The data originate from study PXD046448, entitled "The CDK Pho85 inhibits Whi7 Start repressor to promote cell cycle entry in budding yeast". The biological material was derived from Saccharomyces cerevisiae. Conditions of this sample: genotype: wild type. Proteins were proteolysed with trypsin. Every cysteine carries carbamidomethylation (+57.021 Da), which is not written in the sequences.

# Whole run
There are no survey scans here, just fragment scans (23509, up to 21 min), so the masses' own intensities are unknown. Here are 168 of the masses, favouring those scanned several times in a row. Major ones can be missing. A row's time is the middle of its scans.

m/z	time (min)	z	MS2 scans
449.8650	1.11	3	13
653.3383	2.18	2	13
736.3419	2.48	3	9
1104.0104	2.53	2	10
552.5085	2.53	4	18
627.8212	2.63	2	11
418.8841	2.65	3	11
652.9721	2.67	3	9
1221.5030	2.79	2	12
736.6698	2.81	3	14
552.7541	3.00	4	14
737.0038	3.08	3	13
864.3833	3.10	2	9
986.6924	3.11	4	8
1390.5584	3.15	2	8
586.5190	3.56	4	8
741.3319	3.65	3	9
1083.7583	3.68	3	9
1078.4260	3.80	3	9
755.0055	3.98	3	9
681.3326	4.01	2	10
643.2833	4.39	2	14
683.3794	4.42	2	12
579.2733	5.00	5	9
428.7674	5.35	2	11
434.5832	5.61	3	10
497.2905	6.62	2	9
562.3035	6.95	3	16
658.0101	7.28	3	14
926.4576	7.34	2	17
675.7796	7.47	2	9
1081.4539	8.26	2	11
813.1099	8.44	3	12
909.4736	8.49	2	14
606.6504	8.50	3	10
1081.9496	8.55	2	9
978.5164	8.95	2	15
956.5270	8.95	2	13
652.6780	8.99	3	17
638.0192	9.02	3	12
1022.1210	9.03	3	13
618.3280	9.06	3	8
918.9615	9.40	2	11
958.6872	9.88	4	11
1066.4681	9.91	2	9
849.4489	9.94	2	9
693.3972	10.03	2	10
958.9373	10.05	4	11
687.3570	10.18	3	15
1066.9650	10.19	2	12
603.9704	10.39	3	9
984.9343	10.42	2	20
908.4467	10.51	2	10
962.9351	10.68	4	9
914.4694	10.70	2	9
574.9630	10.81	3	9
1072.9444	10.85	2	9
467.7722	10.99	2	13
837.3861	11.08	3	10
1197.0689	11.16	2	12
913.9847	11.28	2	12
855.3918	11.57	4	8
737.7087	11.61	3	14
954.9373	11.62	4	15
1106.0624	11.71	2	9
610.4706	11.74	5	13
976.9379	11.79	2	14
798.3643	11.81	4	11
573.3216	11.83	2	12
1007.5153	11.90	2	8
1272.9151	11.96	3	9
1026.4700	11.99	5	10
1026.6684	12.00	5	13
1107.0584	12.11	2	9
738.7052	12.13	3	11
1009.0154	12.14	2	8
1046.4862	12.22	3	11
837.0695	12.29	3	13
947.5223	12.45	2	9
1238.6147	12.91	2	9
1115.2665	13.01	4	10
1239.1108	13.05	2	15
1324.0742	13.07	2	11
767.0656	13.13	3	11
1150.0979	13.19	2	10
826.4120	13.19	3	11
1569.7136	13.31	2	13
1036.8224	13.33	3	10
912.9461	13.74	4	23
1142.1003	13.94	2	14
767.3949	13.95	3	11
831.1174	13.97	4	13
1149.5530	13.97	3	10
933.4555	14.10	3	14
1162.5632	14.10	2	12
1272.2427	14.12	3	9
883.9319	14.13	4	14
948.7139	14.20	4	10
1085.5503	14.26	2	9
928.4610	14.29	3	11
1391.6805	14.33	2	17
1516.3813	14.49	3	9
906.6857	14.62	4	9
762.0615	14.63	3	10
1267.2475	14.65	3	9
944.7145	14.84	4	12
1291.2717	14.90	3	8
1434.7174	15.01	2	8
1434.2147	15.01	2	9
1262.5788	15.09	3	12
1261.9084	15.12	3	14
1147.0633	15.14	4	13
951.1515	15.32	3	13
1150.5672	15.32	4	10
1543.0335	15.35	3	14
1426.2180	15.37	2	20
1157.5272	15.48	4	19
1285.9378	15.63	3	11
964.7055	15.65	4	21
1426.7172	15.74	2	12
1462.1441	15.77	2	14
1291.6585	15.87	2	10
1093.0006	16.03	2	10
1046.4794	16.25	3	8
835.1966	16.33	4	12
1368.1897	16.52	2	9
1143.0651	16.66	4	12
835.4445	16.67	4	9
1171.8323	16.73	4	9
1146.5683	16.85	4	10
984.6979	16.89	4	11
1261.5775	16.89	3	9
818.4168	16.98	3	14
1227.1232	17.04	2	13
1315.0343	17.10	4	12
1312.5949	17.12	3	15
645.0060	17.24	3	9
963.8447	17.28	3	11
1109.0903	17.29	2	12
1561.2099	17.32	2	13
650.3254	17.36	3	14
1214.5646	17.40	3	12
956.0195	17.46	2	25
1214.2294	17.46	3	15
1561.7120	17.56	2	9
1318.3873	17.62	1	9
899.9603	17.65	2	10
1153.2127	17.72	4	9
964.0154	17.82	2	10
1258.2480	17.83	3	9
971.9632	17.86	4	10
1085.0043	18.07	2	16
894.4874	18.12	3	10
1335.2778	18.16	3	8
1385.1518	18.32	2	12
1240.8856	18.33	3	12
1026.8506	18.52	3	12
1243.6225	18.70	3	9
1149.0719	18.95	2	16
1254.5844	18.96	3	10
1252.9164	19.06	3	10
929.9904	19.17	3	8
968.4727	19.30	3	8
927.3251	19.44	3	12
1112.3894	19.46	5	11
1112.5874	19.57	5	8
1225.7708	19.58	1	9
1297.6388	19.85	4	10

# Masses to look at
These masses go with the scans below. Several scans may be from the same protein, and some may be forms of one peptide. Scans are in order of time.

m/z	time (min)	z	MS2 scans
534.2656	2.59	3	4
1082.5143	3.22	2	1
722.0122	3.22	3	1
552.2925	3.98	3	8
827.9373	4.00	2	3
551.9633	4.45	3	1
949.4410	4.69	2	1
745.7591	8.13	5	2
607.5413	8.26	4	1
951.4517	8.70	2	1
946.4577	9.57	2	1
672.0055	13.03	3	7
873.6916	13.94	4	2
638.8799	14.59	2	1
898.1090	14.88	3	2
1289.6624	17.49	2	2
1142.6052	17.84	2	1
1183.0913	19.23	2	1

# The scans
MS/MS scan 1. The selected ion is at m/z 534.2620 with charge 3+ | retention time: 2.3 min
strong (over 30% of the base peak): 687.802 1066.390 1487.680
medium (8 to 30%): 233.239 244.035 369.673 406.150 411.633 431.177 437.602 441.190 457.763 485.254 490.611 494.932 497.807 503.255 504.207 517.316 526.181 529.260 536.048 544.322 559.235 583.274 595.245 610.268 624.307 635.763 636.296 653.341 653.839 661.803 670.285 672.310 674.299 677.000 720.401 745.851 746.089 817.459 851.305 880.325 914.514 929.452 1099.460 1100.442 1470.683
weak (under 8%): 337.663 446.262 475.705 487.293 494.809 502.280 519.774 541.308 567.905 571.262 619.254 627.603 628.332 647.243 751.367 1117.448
Marked peaks:
672.310 y5
1117.448 y9
559.235 y9^2
687.802 y11^2 +EK
1487.680 y12 +L
929.452 b8
1099.460 y9-H2O
1100.442 y9-NH3
Candidate: ILEKESNDMQHEK
Confidence: 0.90
Runners-up: n/a
From: Regulatory protein SWI4 (SWI4, P25302)

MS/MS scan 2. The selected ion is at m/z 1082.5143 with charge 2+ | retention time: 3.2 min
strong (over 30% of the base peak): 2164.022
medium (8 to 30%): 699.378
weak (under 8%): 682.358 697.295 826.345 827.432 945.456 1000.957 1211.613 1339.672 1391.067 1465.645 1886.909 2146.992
Marked peaks:
699.378 y6
827.432 y7 +Q
1211.613 y10 +QQQ
1339.672 y11 +Q
1886.909 y15
697.295 b5
1465.645 b11
682.358 y6-NH3
2164.022 precursor
Candidate: NYYQQQQQQQQPQNNVK
Confidence: 0.90
Runners-up: n/a
From: Regulatory protein SWI4 (SWI4, P25302)

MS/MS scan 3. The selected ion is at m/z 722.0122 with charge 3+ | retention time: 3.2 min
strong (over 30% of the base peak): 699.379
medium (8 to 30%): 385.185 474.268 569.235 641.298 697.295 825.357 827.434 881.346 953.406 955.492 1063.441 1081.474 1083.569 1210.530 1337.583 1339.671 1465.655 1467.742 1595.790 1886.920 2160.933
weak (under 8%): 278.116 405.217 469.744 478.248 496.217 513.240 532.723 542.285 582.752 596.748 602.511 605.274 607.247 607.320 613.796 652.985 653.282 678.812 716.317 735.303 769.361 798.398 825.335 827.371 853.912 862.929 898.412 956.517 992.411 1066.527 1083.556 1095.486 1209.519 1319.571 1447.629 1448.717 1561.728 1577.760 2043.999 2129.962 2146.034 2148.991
The same neutral mass as scan 2, in a different charge state and at about the same time. The peaks in common include scan 2's b5, b11, y6, y7, y11 and y15.
Marked peaks:
474.268 y4
699.379 y6 +PQ
827.434 y7 +Q
955.492 y8 +Q
478.248 y8^2
1083.556 y9 +Q
542.285 y9^2
1339.671 y11 +QQ
1467.742 y12 +Q
1595.790 y13 +Q
798.398 y13^2
1886.920 y15 +YQ
278.116 b2 +NY
569.235 b4 +YQ
697.295 b5 +Q
825.357 b6 +Q
953.406 b7 +Q
1081.474 b8 +Q
1209.519 b9 +Q
1337.583 b10 +Q
1465.655 b11 +Q
469.744 y8-NH3^2
1066.527 y9-NH3
853.912 y14-NH3^2
1063.441 b8-H2O
1319.571 b10-H2O
1447.629 b11-H2O
385.185 internal-QQQ
513.240 internal-QQQQ
Candidate: NYYQQQQQQQQPQNNVK
Confidence: 0.99
Runners-up: n/a
From: Regulatory protein SWI4 (SWI4, P25302)

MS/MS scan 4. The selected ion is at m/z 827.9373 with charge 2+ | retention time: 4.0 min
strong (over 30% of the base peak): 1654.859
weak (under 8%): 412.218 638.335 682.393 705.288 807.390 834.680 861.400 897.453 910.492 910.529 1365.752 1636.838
Marked peaks:
682.393 y6
910.492 y8 +DL
1365.752 y12
Candidate: CKVNNKDLPAPIER via the M+1 peak
Confidence: 0.50
Runners-up: none of these (confidence 0.50)

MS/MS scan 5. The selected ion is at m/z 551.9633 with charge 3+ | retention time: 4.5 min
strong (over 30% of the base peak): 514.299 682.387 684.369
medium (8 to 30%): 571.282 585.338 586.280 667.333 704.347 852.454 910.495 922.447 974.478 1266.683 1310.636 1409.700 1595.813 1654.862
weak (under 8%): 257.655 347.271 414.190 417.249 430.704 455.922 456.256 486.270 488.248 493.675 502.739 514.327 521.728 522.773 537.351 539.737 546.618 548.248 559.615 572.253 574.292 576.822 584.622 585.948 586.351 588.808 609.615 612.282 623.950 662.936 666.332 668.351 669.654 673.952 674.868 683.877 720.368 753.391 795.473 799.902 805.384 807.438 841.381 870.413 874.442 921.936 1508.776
Marked peaks:
417.249 y3 +IER
514.299 y4 +P
257.655 y4^2
585.338 y5 +A
682.387 y6 +P
795.473 y7 +L
910.495 y8 +D
576.822 y10^2 +NK
1266.683 y11 +N
455.922 y12^3 +V
674.868 y12-NH3^2
456.256 internal-KVNN
Candidate: CKVNNKDLPAPIER
Confidence: 0.99
Runners-up: n/a
Apparently also in the isolation window: NSYSCSVVHEGLHNHHTTK [z=4] - y4 486.270, y11 1310.636, y12 1409.700, y13 1508.776, y14 1595.813

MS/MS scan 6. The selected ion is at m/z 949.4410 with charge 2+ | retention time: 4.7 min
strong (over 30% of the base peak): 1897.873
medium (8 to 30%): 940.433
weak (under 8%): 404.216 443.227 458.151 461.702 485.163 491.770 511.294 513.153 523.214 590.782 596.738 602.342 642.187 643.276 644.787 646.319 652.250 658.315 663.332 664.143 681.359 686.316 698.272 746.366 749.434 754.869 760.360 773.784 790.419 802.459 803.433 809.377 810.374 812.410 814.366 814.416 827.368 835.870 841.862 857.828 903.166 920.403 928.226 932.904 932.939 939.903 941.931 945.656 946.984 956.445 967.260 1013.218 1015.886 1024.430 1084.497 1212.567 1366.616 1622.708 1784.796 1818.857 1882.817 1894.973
Marked peaks:
404.216 y3 +QEK
646.319 y5 +NQ
809.377 y6 +Y
956.445 y7 +F
1084.497 y8 +Q
1212.567 y9 +Q
835.870 y13^2
1784.796 y14 +N
443.227 b4
686.316 b6 +NE
814.366 b7 +Q
1366.616 b11
1622.708 b13 +QQ
827.368 y13-NH3^2
658.315 a6
940.433 precursor-H2O^2
1897.873 precursor
Candidate: LNQSNEQQFYNQQEK
Confidence: 0.99
Runners-up: n/a
From: Regulatory protein SWI4 (SWI4, P25302)

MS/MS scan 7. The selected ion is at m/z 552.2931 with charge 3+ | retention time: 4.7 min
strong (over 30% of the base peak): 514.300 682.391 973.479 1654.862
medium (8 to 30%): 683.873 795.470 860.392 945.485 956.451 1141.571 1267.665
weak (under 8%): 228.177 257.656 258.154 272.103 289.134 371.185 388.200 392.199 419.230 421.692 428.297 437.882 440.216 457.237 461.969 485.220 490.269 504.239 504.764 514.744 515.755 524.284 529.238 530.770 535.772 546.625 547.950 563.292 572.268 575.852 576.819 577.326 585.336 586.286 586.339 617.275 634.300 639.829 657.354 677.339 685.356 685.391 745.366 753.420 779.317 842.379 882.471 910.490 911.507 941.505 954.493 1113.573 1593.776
Against scan 5, the neutral mass is about 0.99 Da heavier. The peaks in common include that scan's y4, y4^2, y5, y6, y7, y8 and y10^2. Moved by the same mass: that scan's y11 to 1267.665.
Marked peaks:
514.300 y4
257.656 y4^2
585.336 y5 +A
682.391 y6 +P
795.470 y7 +L
910.490 y8 +D
576.819 y10^2 +NK
1267.665 y11 +N(+0.98)
683.873 y12^2 +V
289.134 b2 +CK
388.200 b3 +V
617.275 b5 +N(+0.98)N
745.366 b6 +K
860.392 b7 +D
973.479 b8 +L
535.772 b9^2 +P
1141.571 b10 +A
272.103 b2-NH3
485.220 b4-H2O
842.379 b7-H2O
421.692 b7-H2O^2
956.451 b8-NH3
945.485 a8
1113.573 a10
546.625 precursor-NH3^3
1654.862 precursor
577.326 y10^2 M+1
Candidate: CKVN(+0.98)NKDLPAPIER
Confidence: 0.65
Runners-up: CKVNN(+0.98)KDLPAPIER (confidence 0.35)

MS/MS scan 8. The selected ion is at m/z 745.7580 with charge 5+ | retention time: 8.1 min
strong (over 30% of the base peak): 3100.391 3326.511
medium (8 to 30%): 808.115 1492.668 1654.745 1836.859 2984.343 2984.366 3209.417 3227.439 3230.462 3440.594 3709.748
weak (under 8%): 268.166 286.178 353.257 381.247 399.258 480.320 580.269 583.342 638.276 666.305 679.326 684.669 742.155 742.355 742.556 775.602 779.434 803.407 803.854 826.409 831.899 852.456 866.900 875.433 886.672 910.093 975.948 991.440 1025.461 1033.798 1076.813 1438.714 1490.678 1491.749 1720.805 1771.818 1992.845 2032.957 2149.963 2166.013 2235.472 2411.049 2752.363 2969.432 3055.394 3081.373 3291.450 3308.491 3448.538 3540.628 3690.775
Marked peaks:
583.342 y5
1438.714 y12
831.899 y14^2 +SH
875.433 y15^2 +S
1836.859 y16 +S
975.948 y17^2 +N
2166.013 y19 +NT
2984.343 y26
1492.668 y26^2
1033.798 y27^3 +D
3227.439 y28 +Q
3326.511 y29 +V
3540.628 y31 +TI
286.178 b3 +LAT
399.258 b4 +I
2149.963 b20
866.900 y15-NH3^2
3081.373 y27-H2O
3209.417 y28-H2O
3308.491 y29-H2O
1654.745 y29-H2O^2
268.166 b3-H2O
381.247 b4-H2O
480.320 b5-H2O
852.456 b8-H2O
742.155 precursor-H2O^5
742.355 precursor-NH3^5
742.556 precursor-NH3^5 M+1
Candidate: LATIVQDEESKVDMNTNSSSHPEKQEDEEPIPK
Confidence: 0.90
Runners-up: n/a
From: Regulatory protein SWI4 (SWI4, P25302)

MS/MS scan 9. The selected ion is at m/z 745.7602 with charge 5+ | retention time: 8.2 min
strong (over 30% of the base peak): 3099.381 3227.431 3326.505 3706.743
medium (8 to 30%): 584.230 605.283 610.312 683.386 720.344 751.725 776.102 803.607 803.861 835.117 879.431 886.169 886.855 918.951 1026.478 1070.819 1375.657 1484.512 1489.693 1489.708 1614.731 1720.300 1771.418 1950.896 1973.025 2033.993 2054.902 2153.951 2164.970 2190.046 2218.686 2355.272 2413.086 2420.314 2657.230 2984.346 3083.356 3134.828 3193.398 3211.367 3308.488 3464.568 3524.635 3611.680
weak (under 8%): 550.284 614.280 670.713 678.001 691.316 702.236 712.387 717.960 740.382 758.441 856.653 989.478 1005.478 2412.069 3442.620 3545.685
Same precursor as scan 8 and at about the same time. Recurring here: that scan's y26, y28 and y29.
Marked peaks:
712.387 y6
1950.896 y17
1026.478 y18^2 +T
2412.069 y21 +DMN
2984.346 y26
3099.381 y27 +D
3227.431 y28 +Q
3326.505 y29 +V
1720.300 y30^2 +I
3611.680 y32 +AT
3308.488 y29-H2O
3464.568 b31-NH3
2413.086 y21 M+1
Candidate: LATIVQDEESKVDMNTNSSSHPEKQEDEEPIPK
Confidence: 0.90
Runners-up: n/a
From: Regulatory protein SWI4 (SWI4, P25302)

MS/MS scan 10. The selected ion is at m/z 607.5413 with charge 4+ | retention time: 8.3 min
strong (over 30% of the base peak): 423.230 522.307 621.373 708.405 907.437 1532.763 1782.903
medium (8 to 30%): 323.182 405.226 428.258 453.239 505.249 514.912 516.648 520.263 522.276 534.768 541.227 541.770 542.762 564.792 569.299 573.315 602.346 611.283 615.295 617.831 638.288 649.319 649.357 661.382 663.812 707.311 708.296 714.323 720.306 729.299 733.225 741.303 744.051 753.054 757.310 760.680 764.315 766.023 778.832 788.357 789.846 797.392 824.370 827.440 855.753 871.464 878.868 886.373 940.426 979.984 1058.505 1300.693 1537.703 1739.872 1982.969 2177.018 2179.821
Marked peaks:
423.230 y3 +FTR
522.307 y4 +V
621.373 y5 +V
708.405 y6 +S
871.464 y7 +Y
1300.693 y11
1739.872 y16
1982.969 y18 +NE
729.299 b14^2
778.832 b15^2 +V
405.226 y3-H2O
541.227 b5-H2O
757.310 b7-H2O
720.306 b14-H2O^2
323.182 internal-GHK
Candidate: LDSENESGTGHKDSVYSVVFTR
Confidence: 0.90
Runners-up: n/a
From: General transcriptional corepressor TUP1 (TUP1, P16649)

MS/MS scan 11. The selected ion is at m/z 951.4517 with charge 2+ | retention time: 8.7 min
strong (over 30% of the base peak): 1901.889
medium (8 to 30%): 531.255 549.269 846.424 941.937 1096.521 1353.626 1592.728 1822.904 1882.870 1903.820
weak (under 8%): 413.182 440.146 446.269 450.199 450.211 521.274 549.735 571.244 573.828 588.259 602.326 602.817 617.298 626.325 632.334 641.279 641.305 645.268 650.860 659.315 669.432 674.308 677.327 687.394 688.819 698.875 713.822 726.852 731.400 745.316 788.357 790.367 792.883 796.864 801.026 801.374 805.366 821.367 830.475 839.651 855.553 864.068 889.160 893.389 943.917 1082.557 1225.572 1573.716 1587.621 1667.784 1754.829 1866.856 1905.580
Marked peaks:
632.334 y5
731.400 y6 +V
846.424 y7 +D
1096.521 y9 +SY
1225.572 y10 +E
1353.626 y11 +Q
726.852 y12^2 +V
1667.784 y14 +NT
1754.829 y15 +S
450.199 b4
549.269 b5 +V
677.327 b6 +Q
893.389 b8 +ES
531.255 b5-H2O
659.315 b6-H2O
788.357 b7-H2O
521.274 a5
1901.889 precursor
Candidate: FSNTVQESYDVNETLR
Confidence: 0.99
Runners-up: n/a
From: Regulatory protein SWI4 (SWI4, P25302)

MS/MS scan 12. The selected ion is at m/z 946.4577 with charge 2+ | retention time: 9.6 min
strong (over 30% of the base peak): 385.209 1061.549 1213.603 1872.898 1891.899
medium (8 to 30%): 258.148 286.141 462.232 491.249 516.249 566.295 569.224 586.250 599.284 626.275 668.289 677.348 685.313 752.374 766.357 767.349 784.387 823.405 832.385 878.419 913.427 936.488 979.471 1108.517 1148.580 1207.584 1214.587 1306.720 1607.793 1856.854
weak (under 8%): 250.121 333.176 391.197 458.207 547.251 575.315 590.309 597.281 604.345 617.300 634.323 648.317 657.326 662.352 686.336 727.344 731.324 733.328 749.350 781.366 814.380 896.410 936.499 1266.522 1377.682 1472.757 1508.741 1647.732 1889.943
Marked peaks:
462.232 y4
575.315 y5 +I
662.352 y6 +S
878.419 y8 +ES
979.471 y9 +T
1108.517 y10 +E
1207.584 y11 +V
586.250 b5
685.313 b6 +V
784.387 b7 +V
913.427 b8 +E
766.357 y14-H2O^2
1647.732 y15-NH3
569.224 b5-NH3
668.289 b6-NH3
767.349 b7-NH3
896.410 b8-NH3
657.326 a6
1891.899 precursor
Candidate: NLDNEVVETESSISNNK
Confidence: 0.99
Runners-up: n/a
From: Regulatory protein SWI4 (SWI4, P25302)

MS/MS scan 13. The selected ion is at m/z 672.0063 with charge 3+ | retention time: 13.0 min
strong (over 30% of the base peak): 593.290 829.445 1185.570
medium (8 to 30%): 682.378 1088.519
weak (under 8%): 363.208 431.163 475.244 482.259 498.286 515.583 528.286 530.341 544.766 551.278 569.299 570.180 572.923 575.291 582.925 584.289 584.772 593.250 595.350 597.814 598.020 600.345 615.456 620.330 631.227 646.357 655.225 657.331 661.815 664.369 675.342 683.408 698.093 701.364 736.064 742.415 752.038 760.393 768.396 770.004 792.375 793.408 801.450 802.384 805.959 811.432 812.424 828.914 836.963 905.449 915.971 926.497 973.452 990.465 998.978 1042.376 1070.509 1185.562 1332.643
Marked peaks:
1088.519 y9
1185.570 y10 +P
482.259 b5
595.350 b6 +L
829.445 b8 +YA
926.497 b9 +P
1070.509 y9-H2O
811.432 b8-H2O
801.450 a8
Candidate: SSLPPLYAPAVY(+79.97)ELTLIS
Confidence: 0.30
Runners-up: SSLPPLYAPAVYELT(+79.97)LIS (confidence 0.25); none of these (confidence 0.45)
From: PH domain-containing protein YHR131C (YHR131C, P38835), if the peptide is right

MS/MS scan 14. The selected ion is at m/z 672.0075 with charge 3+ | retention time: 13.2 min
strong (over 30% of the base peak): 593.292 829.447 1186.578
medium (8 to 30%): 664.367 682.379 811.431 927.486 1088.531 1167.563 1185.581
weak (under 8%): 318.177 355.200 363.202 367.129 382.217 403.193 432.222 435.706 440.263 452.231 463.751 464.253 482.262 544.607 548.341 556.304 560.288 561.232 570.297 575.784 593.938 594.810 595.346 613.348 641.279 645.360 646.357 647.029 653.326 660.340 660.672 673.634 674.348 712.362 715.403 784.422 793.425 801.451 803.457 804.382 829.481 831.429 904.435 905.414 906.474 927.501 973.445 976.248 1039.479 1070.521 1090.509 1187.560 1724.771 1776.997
Marked peaks:
1088.531 y9
1185.581 y10 +P
482.262 b5
595.346 b6 +L
829.447 b8 +YA
1070.521 y9-H2O
1167.563 y10-H2O
464.253 b5-H2O
811.431 b8-H2O
801.451 a8
Candidate: SSLPPLYAPAVY(+79.97)ELTLIS
Confidence: 0.30
Runners-up: SSLPPLYAPAVYELT(+79.97)LIS (confidence 0.25); none of these (confidence 0.45)
From: PH domain-containing protein YHR131C (YHR131C, P38835), if the peptide is right

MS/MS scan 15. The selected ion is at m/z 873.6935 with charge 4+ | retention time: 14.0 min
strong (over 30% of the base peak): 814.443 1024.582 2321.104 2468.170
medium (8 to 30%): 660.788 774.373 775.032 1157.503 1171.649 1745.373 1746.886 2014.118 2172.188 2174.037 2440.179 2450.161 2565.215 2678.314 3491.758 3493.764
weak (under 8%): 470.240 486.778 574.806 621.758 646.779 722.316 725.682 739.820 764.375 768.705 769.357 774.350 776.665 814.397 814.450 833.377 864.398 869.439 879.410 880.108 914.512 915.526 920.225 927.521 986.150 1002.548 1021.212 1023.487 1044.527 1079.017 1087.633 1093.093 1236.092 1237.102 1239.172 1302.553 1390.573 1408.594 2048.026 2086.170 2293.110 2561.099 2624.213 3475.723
Marked peaks:
814.443 y7
927.521 y8 +I
1024.582 y9 +P
1171.649 y10 +F
2014.118 y17
2172.188 y19 +SA
1157.503 b10
660.788 b11^2 +Y
739.820 b13^2 +SA
1023.487 b18^2
2174.037 b19 +Q
2321.104 b20 +F
774.373 b20^3
2468.170 b21 +F
2565.215 b22 +P
2678.314 b23 +I
1302.553 b11-H2O
1390.573 b12-NH3
1079.017 b19-NH3^2
2450.161 b21-H2O
2293.110 a20
2440.179 a21
869.439 precursor-NH3^4
3491.758 precursor
470.240 internal-NLQN
Candidate: SIHENSFNNNYSATQKPLQFFPIPTNLQNK
Confidence: 0.90
Runners-up: n/a
From: Regulatory protein SWI4 (SWI4, P25302)

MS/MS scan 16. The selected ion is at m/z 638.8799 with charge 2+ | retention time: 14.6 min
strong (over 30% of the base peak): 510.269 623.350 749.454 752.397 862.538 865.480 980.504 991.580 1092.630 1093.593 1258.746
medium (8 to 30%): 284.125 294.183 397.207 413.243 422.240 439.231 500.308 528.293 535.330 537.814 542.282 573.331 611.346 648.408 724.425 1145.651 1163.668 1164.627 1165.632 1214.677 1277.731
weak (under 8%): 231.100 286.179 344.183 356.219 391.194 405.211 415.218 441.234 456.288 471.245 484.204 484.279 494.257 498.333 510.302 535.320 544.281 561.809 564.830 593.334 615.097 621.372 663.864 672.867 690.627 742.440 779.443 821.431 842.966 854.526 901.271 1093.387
Marked peaks:
294.183 y2 +FK
422.240 y3 +Q
535.320 y4 +L
648.408 y5 +I
749.454 y6 +T
862.538 y7 +L
991.580 y8 +E
1092.630 y9 +T
1163.668 y10 +A
286.179 b3 +LAT
415.218 b4 +E
742.440 b7 +LTI
405.211 y3-NH3
537.814 y9-H2O^2
1145.651 y10-H2O
573.331 y10-H2O^2
397.207 b4-H2O
611.346 b6-H2O
724.425 b7-H2O
344.183 internal-TEL
Candidate: LATELTILQFK
Confidence: 0.99
Runners-up: n/a
From: Regulatory protein SWI4 (SWI4, P25302)
Apparently also in the isolation window: LALDLEIATYR [z=2] - b4 413.243, y3 439.231, y4 510.269, y5 623.350, y6 752.397, y7 865.480, y8 980.504, y9 1093.593, y10 1164.627

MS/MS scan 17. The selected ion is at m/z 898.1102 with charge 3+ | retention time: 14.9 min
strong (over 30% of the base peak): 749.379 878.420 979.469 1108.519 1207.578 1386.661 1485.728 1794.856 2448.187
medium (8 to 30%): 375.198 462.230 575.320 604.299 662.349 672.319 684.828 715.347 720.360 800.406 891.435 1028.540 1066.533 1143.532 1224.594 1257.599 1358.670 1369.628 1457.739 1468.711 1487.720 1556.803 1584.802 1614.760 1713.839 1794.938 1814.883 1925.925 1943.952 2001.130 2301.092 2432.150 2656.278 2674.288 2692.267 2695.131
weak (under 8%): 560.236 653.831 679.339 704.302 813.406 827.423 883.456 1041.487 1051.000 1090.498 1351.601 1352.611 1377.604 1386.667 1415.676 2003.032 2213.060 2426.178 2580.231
Against scan 12, this peptide measures about 800.41 Da heavier. Recurring here: scan 12's y4, y5, y6, y8, y9, y10 and y11. Moved by the same mass: that scan's b5 to 1386.661 (b12 here), b6 to 1485.728 (b13 here), b7 to 1584.802 (b14 here), b8 to 1713.839 (b15 here).
Marked peaks:
375.198 y3 +NNK
462.230 y4 +S
575.320 y5 +I
662.349 y6 +S
749.379 y7 +S
878.420 y8 +E
979.469 y9 +T
1108.519 y10 +E
1207.578 y11 +V
604.299 y11^2
653.831 y12^2 +V
2448.187 y22
1224.594 y22^2
560.236 b5
1028.540 b9
1257.599 b11 +DN
1386.661 b12 +E
1485.728 b13 +V
1584.802 b14 +V
1713.839 b15 +E
1814.883 b16 +T
1943.952 b17 +E
2432.150 b22
1090.498 y10-H2O
1369.628 b12-NH3
684.828 b12-H2O^2
1468.711 b13-NH3
1925.925 b17-H2O
1051.000 b19-NH3^2
2213.060 b20-H2O
2301.092 b21-NH3
1358.670 a12
1457.739 a13
1556.803 a14
Candidate: IMGEEIKNLDNEVVETESSISNNK
Confidence: 0.99
Runners-up: n/a
From: Regulatory protein SWI4 (SWI4, P25302)

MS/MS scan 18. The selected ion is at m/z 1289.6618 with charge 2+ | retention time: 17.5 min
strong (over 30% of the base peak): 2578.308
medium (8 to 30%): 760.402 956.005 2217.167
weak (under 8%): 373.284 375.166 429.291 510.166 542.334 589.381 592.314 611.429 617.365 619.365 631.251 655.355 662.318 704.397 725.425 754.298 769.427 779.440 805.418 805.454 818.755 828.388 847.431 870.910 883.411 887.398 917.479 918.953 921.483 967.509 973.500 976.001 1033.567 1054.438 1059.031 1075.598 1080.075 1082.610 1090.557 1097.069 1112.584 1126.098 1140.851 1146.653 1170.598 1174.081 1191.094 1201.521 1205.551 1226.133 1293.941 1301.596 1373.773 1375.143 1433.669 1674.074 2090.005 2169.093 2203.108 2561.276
Marked peaks:
592.314 y5
760.402 y7 +PA
847.431 y8 +S
1205.551 y11 +DNE
2090.005 y20
2203.108 y21 +L
617.365 b6
704.397 b7 +S
805.454 b8 +T
1033.567 b10 +DI
1146.653 b11 +L
1373.773 b13 +NL
375.166 y3-NH3
1301.596 y12-NH3
2169.093 b21-H2O
2578.308 precursor
Candidate: LVYLGASTDILNLDNESPASIMNK
Confidence: 0.90
Runners-up: n/a
From: Regulatory protein SWI4 (SWI4, P25302)

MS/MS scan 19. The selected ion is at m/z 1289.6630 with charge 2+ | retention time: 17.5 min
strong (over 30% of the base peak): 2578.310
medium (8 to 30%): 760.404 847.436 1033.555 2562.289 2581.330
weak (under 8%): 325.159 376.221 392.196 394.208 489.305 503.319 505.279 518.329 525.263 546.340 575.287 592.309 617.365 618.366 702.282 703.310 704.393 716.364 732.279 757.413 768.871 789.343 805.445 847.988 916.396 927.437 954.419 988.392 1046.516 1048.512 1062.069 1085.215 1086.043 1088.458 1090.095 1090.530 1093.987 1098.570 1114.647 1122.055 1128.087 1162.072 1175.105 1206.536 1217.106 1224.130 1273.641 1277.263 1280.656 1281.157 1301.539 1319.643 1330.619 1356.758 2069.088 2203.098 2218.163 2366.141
Same precursor as scan 18 and at about the same time. Recurring here: that scan's b6, b7, b8, b10, y5, y7, y8 and y21.
Marked peaks:
392.196 y3 +MNK
505.279 y4 +I
592.309 y5 +S
760.404 y7 +PA
847.436 y8 +S
1090.530 y10 +NE
2203.098 y21
2366.141 y22 +Y
376.221 b3 +LVY
489.305 b4 +L
617.365 b6 +GA
704.393 b7 +S
805.445 b8 +T
1033.555 b10 +DI
575.287 y5-NH3
1224.130 y23-H2O^2
1356.758 b13-NH3
1280.656 precursor-H2O^2
1281.157 precursor-NH3^2
2578.310 precursor
Candidate: LVYLGASTDILNLDNESPASIMNK
Confidence: 0.99
Runners-up: n/a
From: Regulatory protein SWI4 (SWI4, P25302)

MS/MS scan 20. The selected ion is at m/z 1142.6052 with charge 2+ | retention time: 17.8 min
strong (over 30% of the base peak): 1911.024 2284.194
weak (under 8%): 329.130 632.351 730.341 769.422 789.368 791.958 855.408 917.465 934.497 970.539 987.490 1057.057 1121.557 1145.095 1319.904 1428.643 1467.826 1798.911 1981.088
Marked peaks:
632.351 y6
970.539 y9 +PIQ
1467.826 y14
1981.088 y19
730.341 b7
769.422 y15-NH3^2
2284.194 precursor
Candidate: TAMPSLESPSSLLPIQMSPLGK
Confidence: 0.60
Runners-up: none of these (confidence 0.40)
From: Regulatory protein SWI4 (SWI4, P25302), if the peptide is right

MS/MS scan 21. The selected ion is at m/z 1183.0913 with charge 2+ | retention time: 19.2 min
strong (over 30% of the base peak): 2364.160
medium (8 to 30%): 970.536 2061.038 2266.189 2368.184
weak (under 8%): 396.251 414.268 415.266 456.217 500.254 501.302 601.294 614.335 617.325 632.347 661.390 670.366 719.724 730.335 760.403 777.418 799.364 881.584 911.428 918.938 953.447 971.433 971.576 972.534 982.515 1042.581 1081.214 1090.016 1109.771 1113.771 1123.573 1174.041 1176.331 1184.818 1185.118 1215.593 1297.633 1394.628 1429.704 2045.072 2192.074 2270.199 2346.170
Marked peaks:
414.268 y4
501.302 y5 +S
632.347 y6 +M
760.403 y7 +Q
970.536 y9 +PI
2061.038 y19
2192.074 y20 +M
601.294 b6
730.335 b7 +E
1394.628 b13
614.335 y6-H2O
799.364 b8-H3PO4
2364.160 precursor
Candidate: TAMPSLES(+79.97)PSSLLPIQMSPLGK via the M+1 peak
Confidence: 0.50
Runners-up: TAMPSLESPSS(+79.97)LLPIQMSPLGK via the M+1 peak (confidence 0.25); TAMPSLESPS(+79.97)SLLPIQMSPLGK via the M+1 peak (confidence 0.10)
From: Regulatory protein SWI4 (SWI4, P25302)

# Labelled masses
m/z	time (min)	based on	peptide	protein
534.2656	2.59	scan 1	ILEKESNDMQHEK	SWI4
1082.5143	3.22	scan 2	NYYQQQQQQQQPQNNVK	SWI4
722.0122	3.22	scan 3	NYYQQQQQQQQPQNNVK	SWI4
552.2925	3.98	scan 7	CKVN(+0.98)NKDLPAPIER (site uncertain)	-
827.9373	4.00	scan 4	CKVNNKDLPAPIER via the M+1 peak (only a guess)	-
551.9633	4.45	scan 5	CKVNNKDLPAPIER	-
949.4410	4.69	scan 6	LNQSNEQQFYNQQEK	SWI4
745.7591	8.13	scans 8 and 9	LATIVQDEESKVDMNTNSSSHPEKQEDEEPIPK	SWI4
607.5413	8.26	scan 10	LDSENESGTGHKDSVYSVVFTR	TUP1
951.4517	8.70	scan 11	FSNTVQESYDVNETLR	SWI4
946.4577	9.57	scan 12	NLDNEVVETESSISNNK	SWI4
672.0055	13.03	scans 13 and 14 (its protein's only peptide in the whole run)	SSLPPLYAPAVY(+79.97)ELTLIS (only a guess)	YHR131C, if the peptide is right (rests on one peptide)
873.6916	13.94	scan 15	SIHENSFNNNYSATQKPLQFFPIPTNLQNK	SWI4
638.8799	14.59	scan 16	LATELTILQFK	SWI4
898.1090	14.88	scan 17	IMGEEIKNLDNEVVETESSISNNK	SWI4
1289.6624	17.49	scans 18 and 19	LVYLGASTDILNLDNESPASIMNK	SWI4
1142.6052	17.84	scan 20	TAMPSLESPSSLLPIQMSPLGK (uncertain)	SWI4, if the peptide is right
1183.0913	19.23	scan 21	TAMPSLES(+79.97)PSSLLPIQMSPLGK via the M+1 peak (site uncertain)	SWI4

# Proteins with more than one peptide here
- Scans 1, 2, 3, 6, 8, 9, 11, 12, 15, 16, 17, 18, 19 and 21: 11 peptides of Regulatory protein SWI4 (SWI4, P25302). These scans cover residues 88-100, 266-295, 377-391, 661-684, 713-729, 843-864, 886-909, 968-1000 and 1017-1043 of its 1093 residues. Scan 20 may belong here too.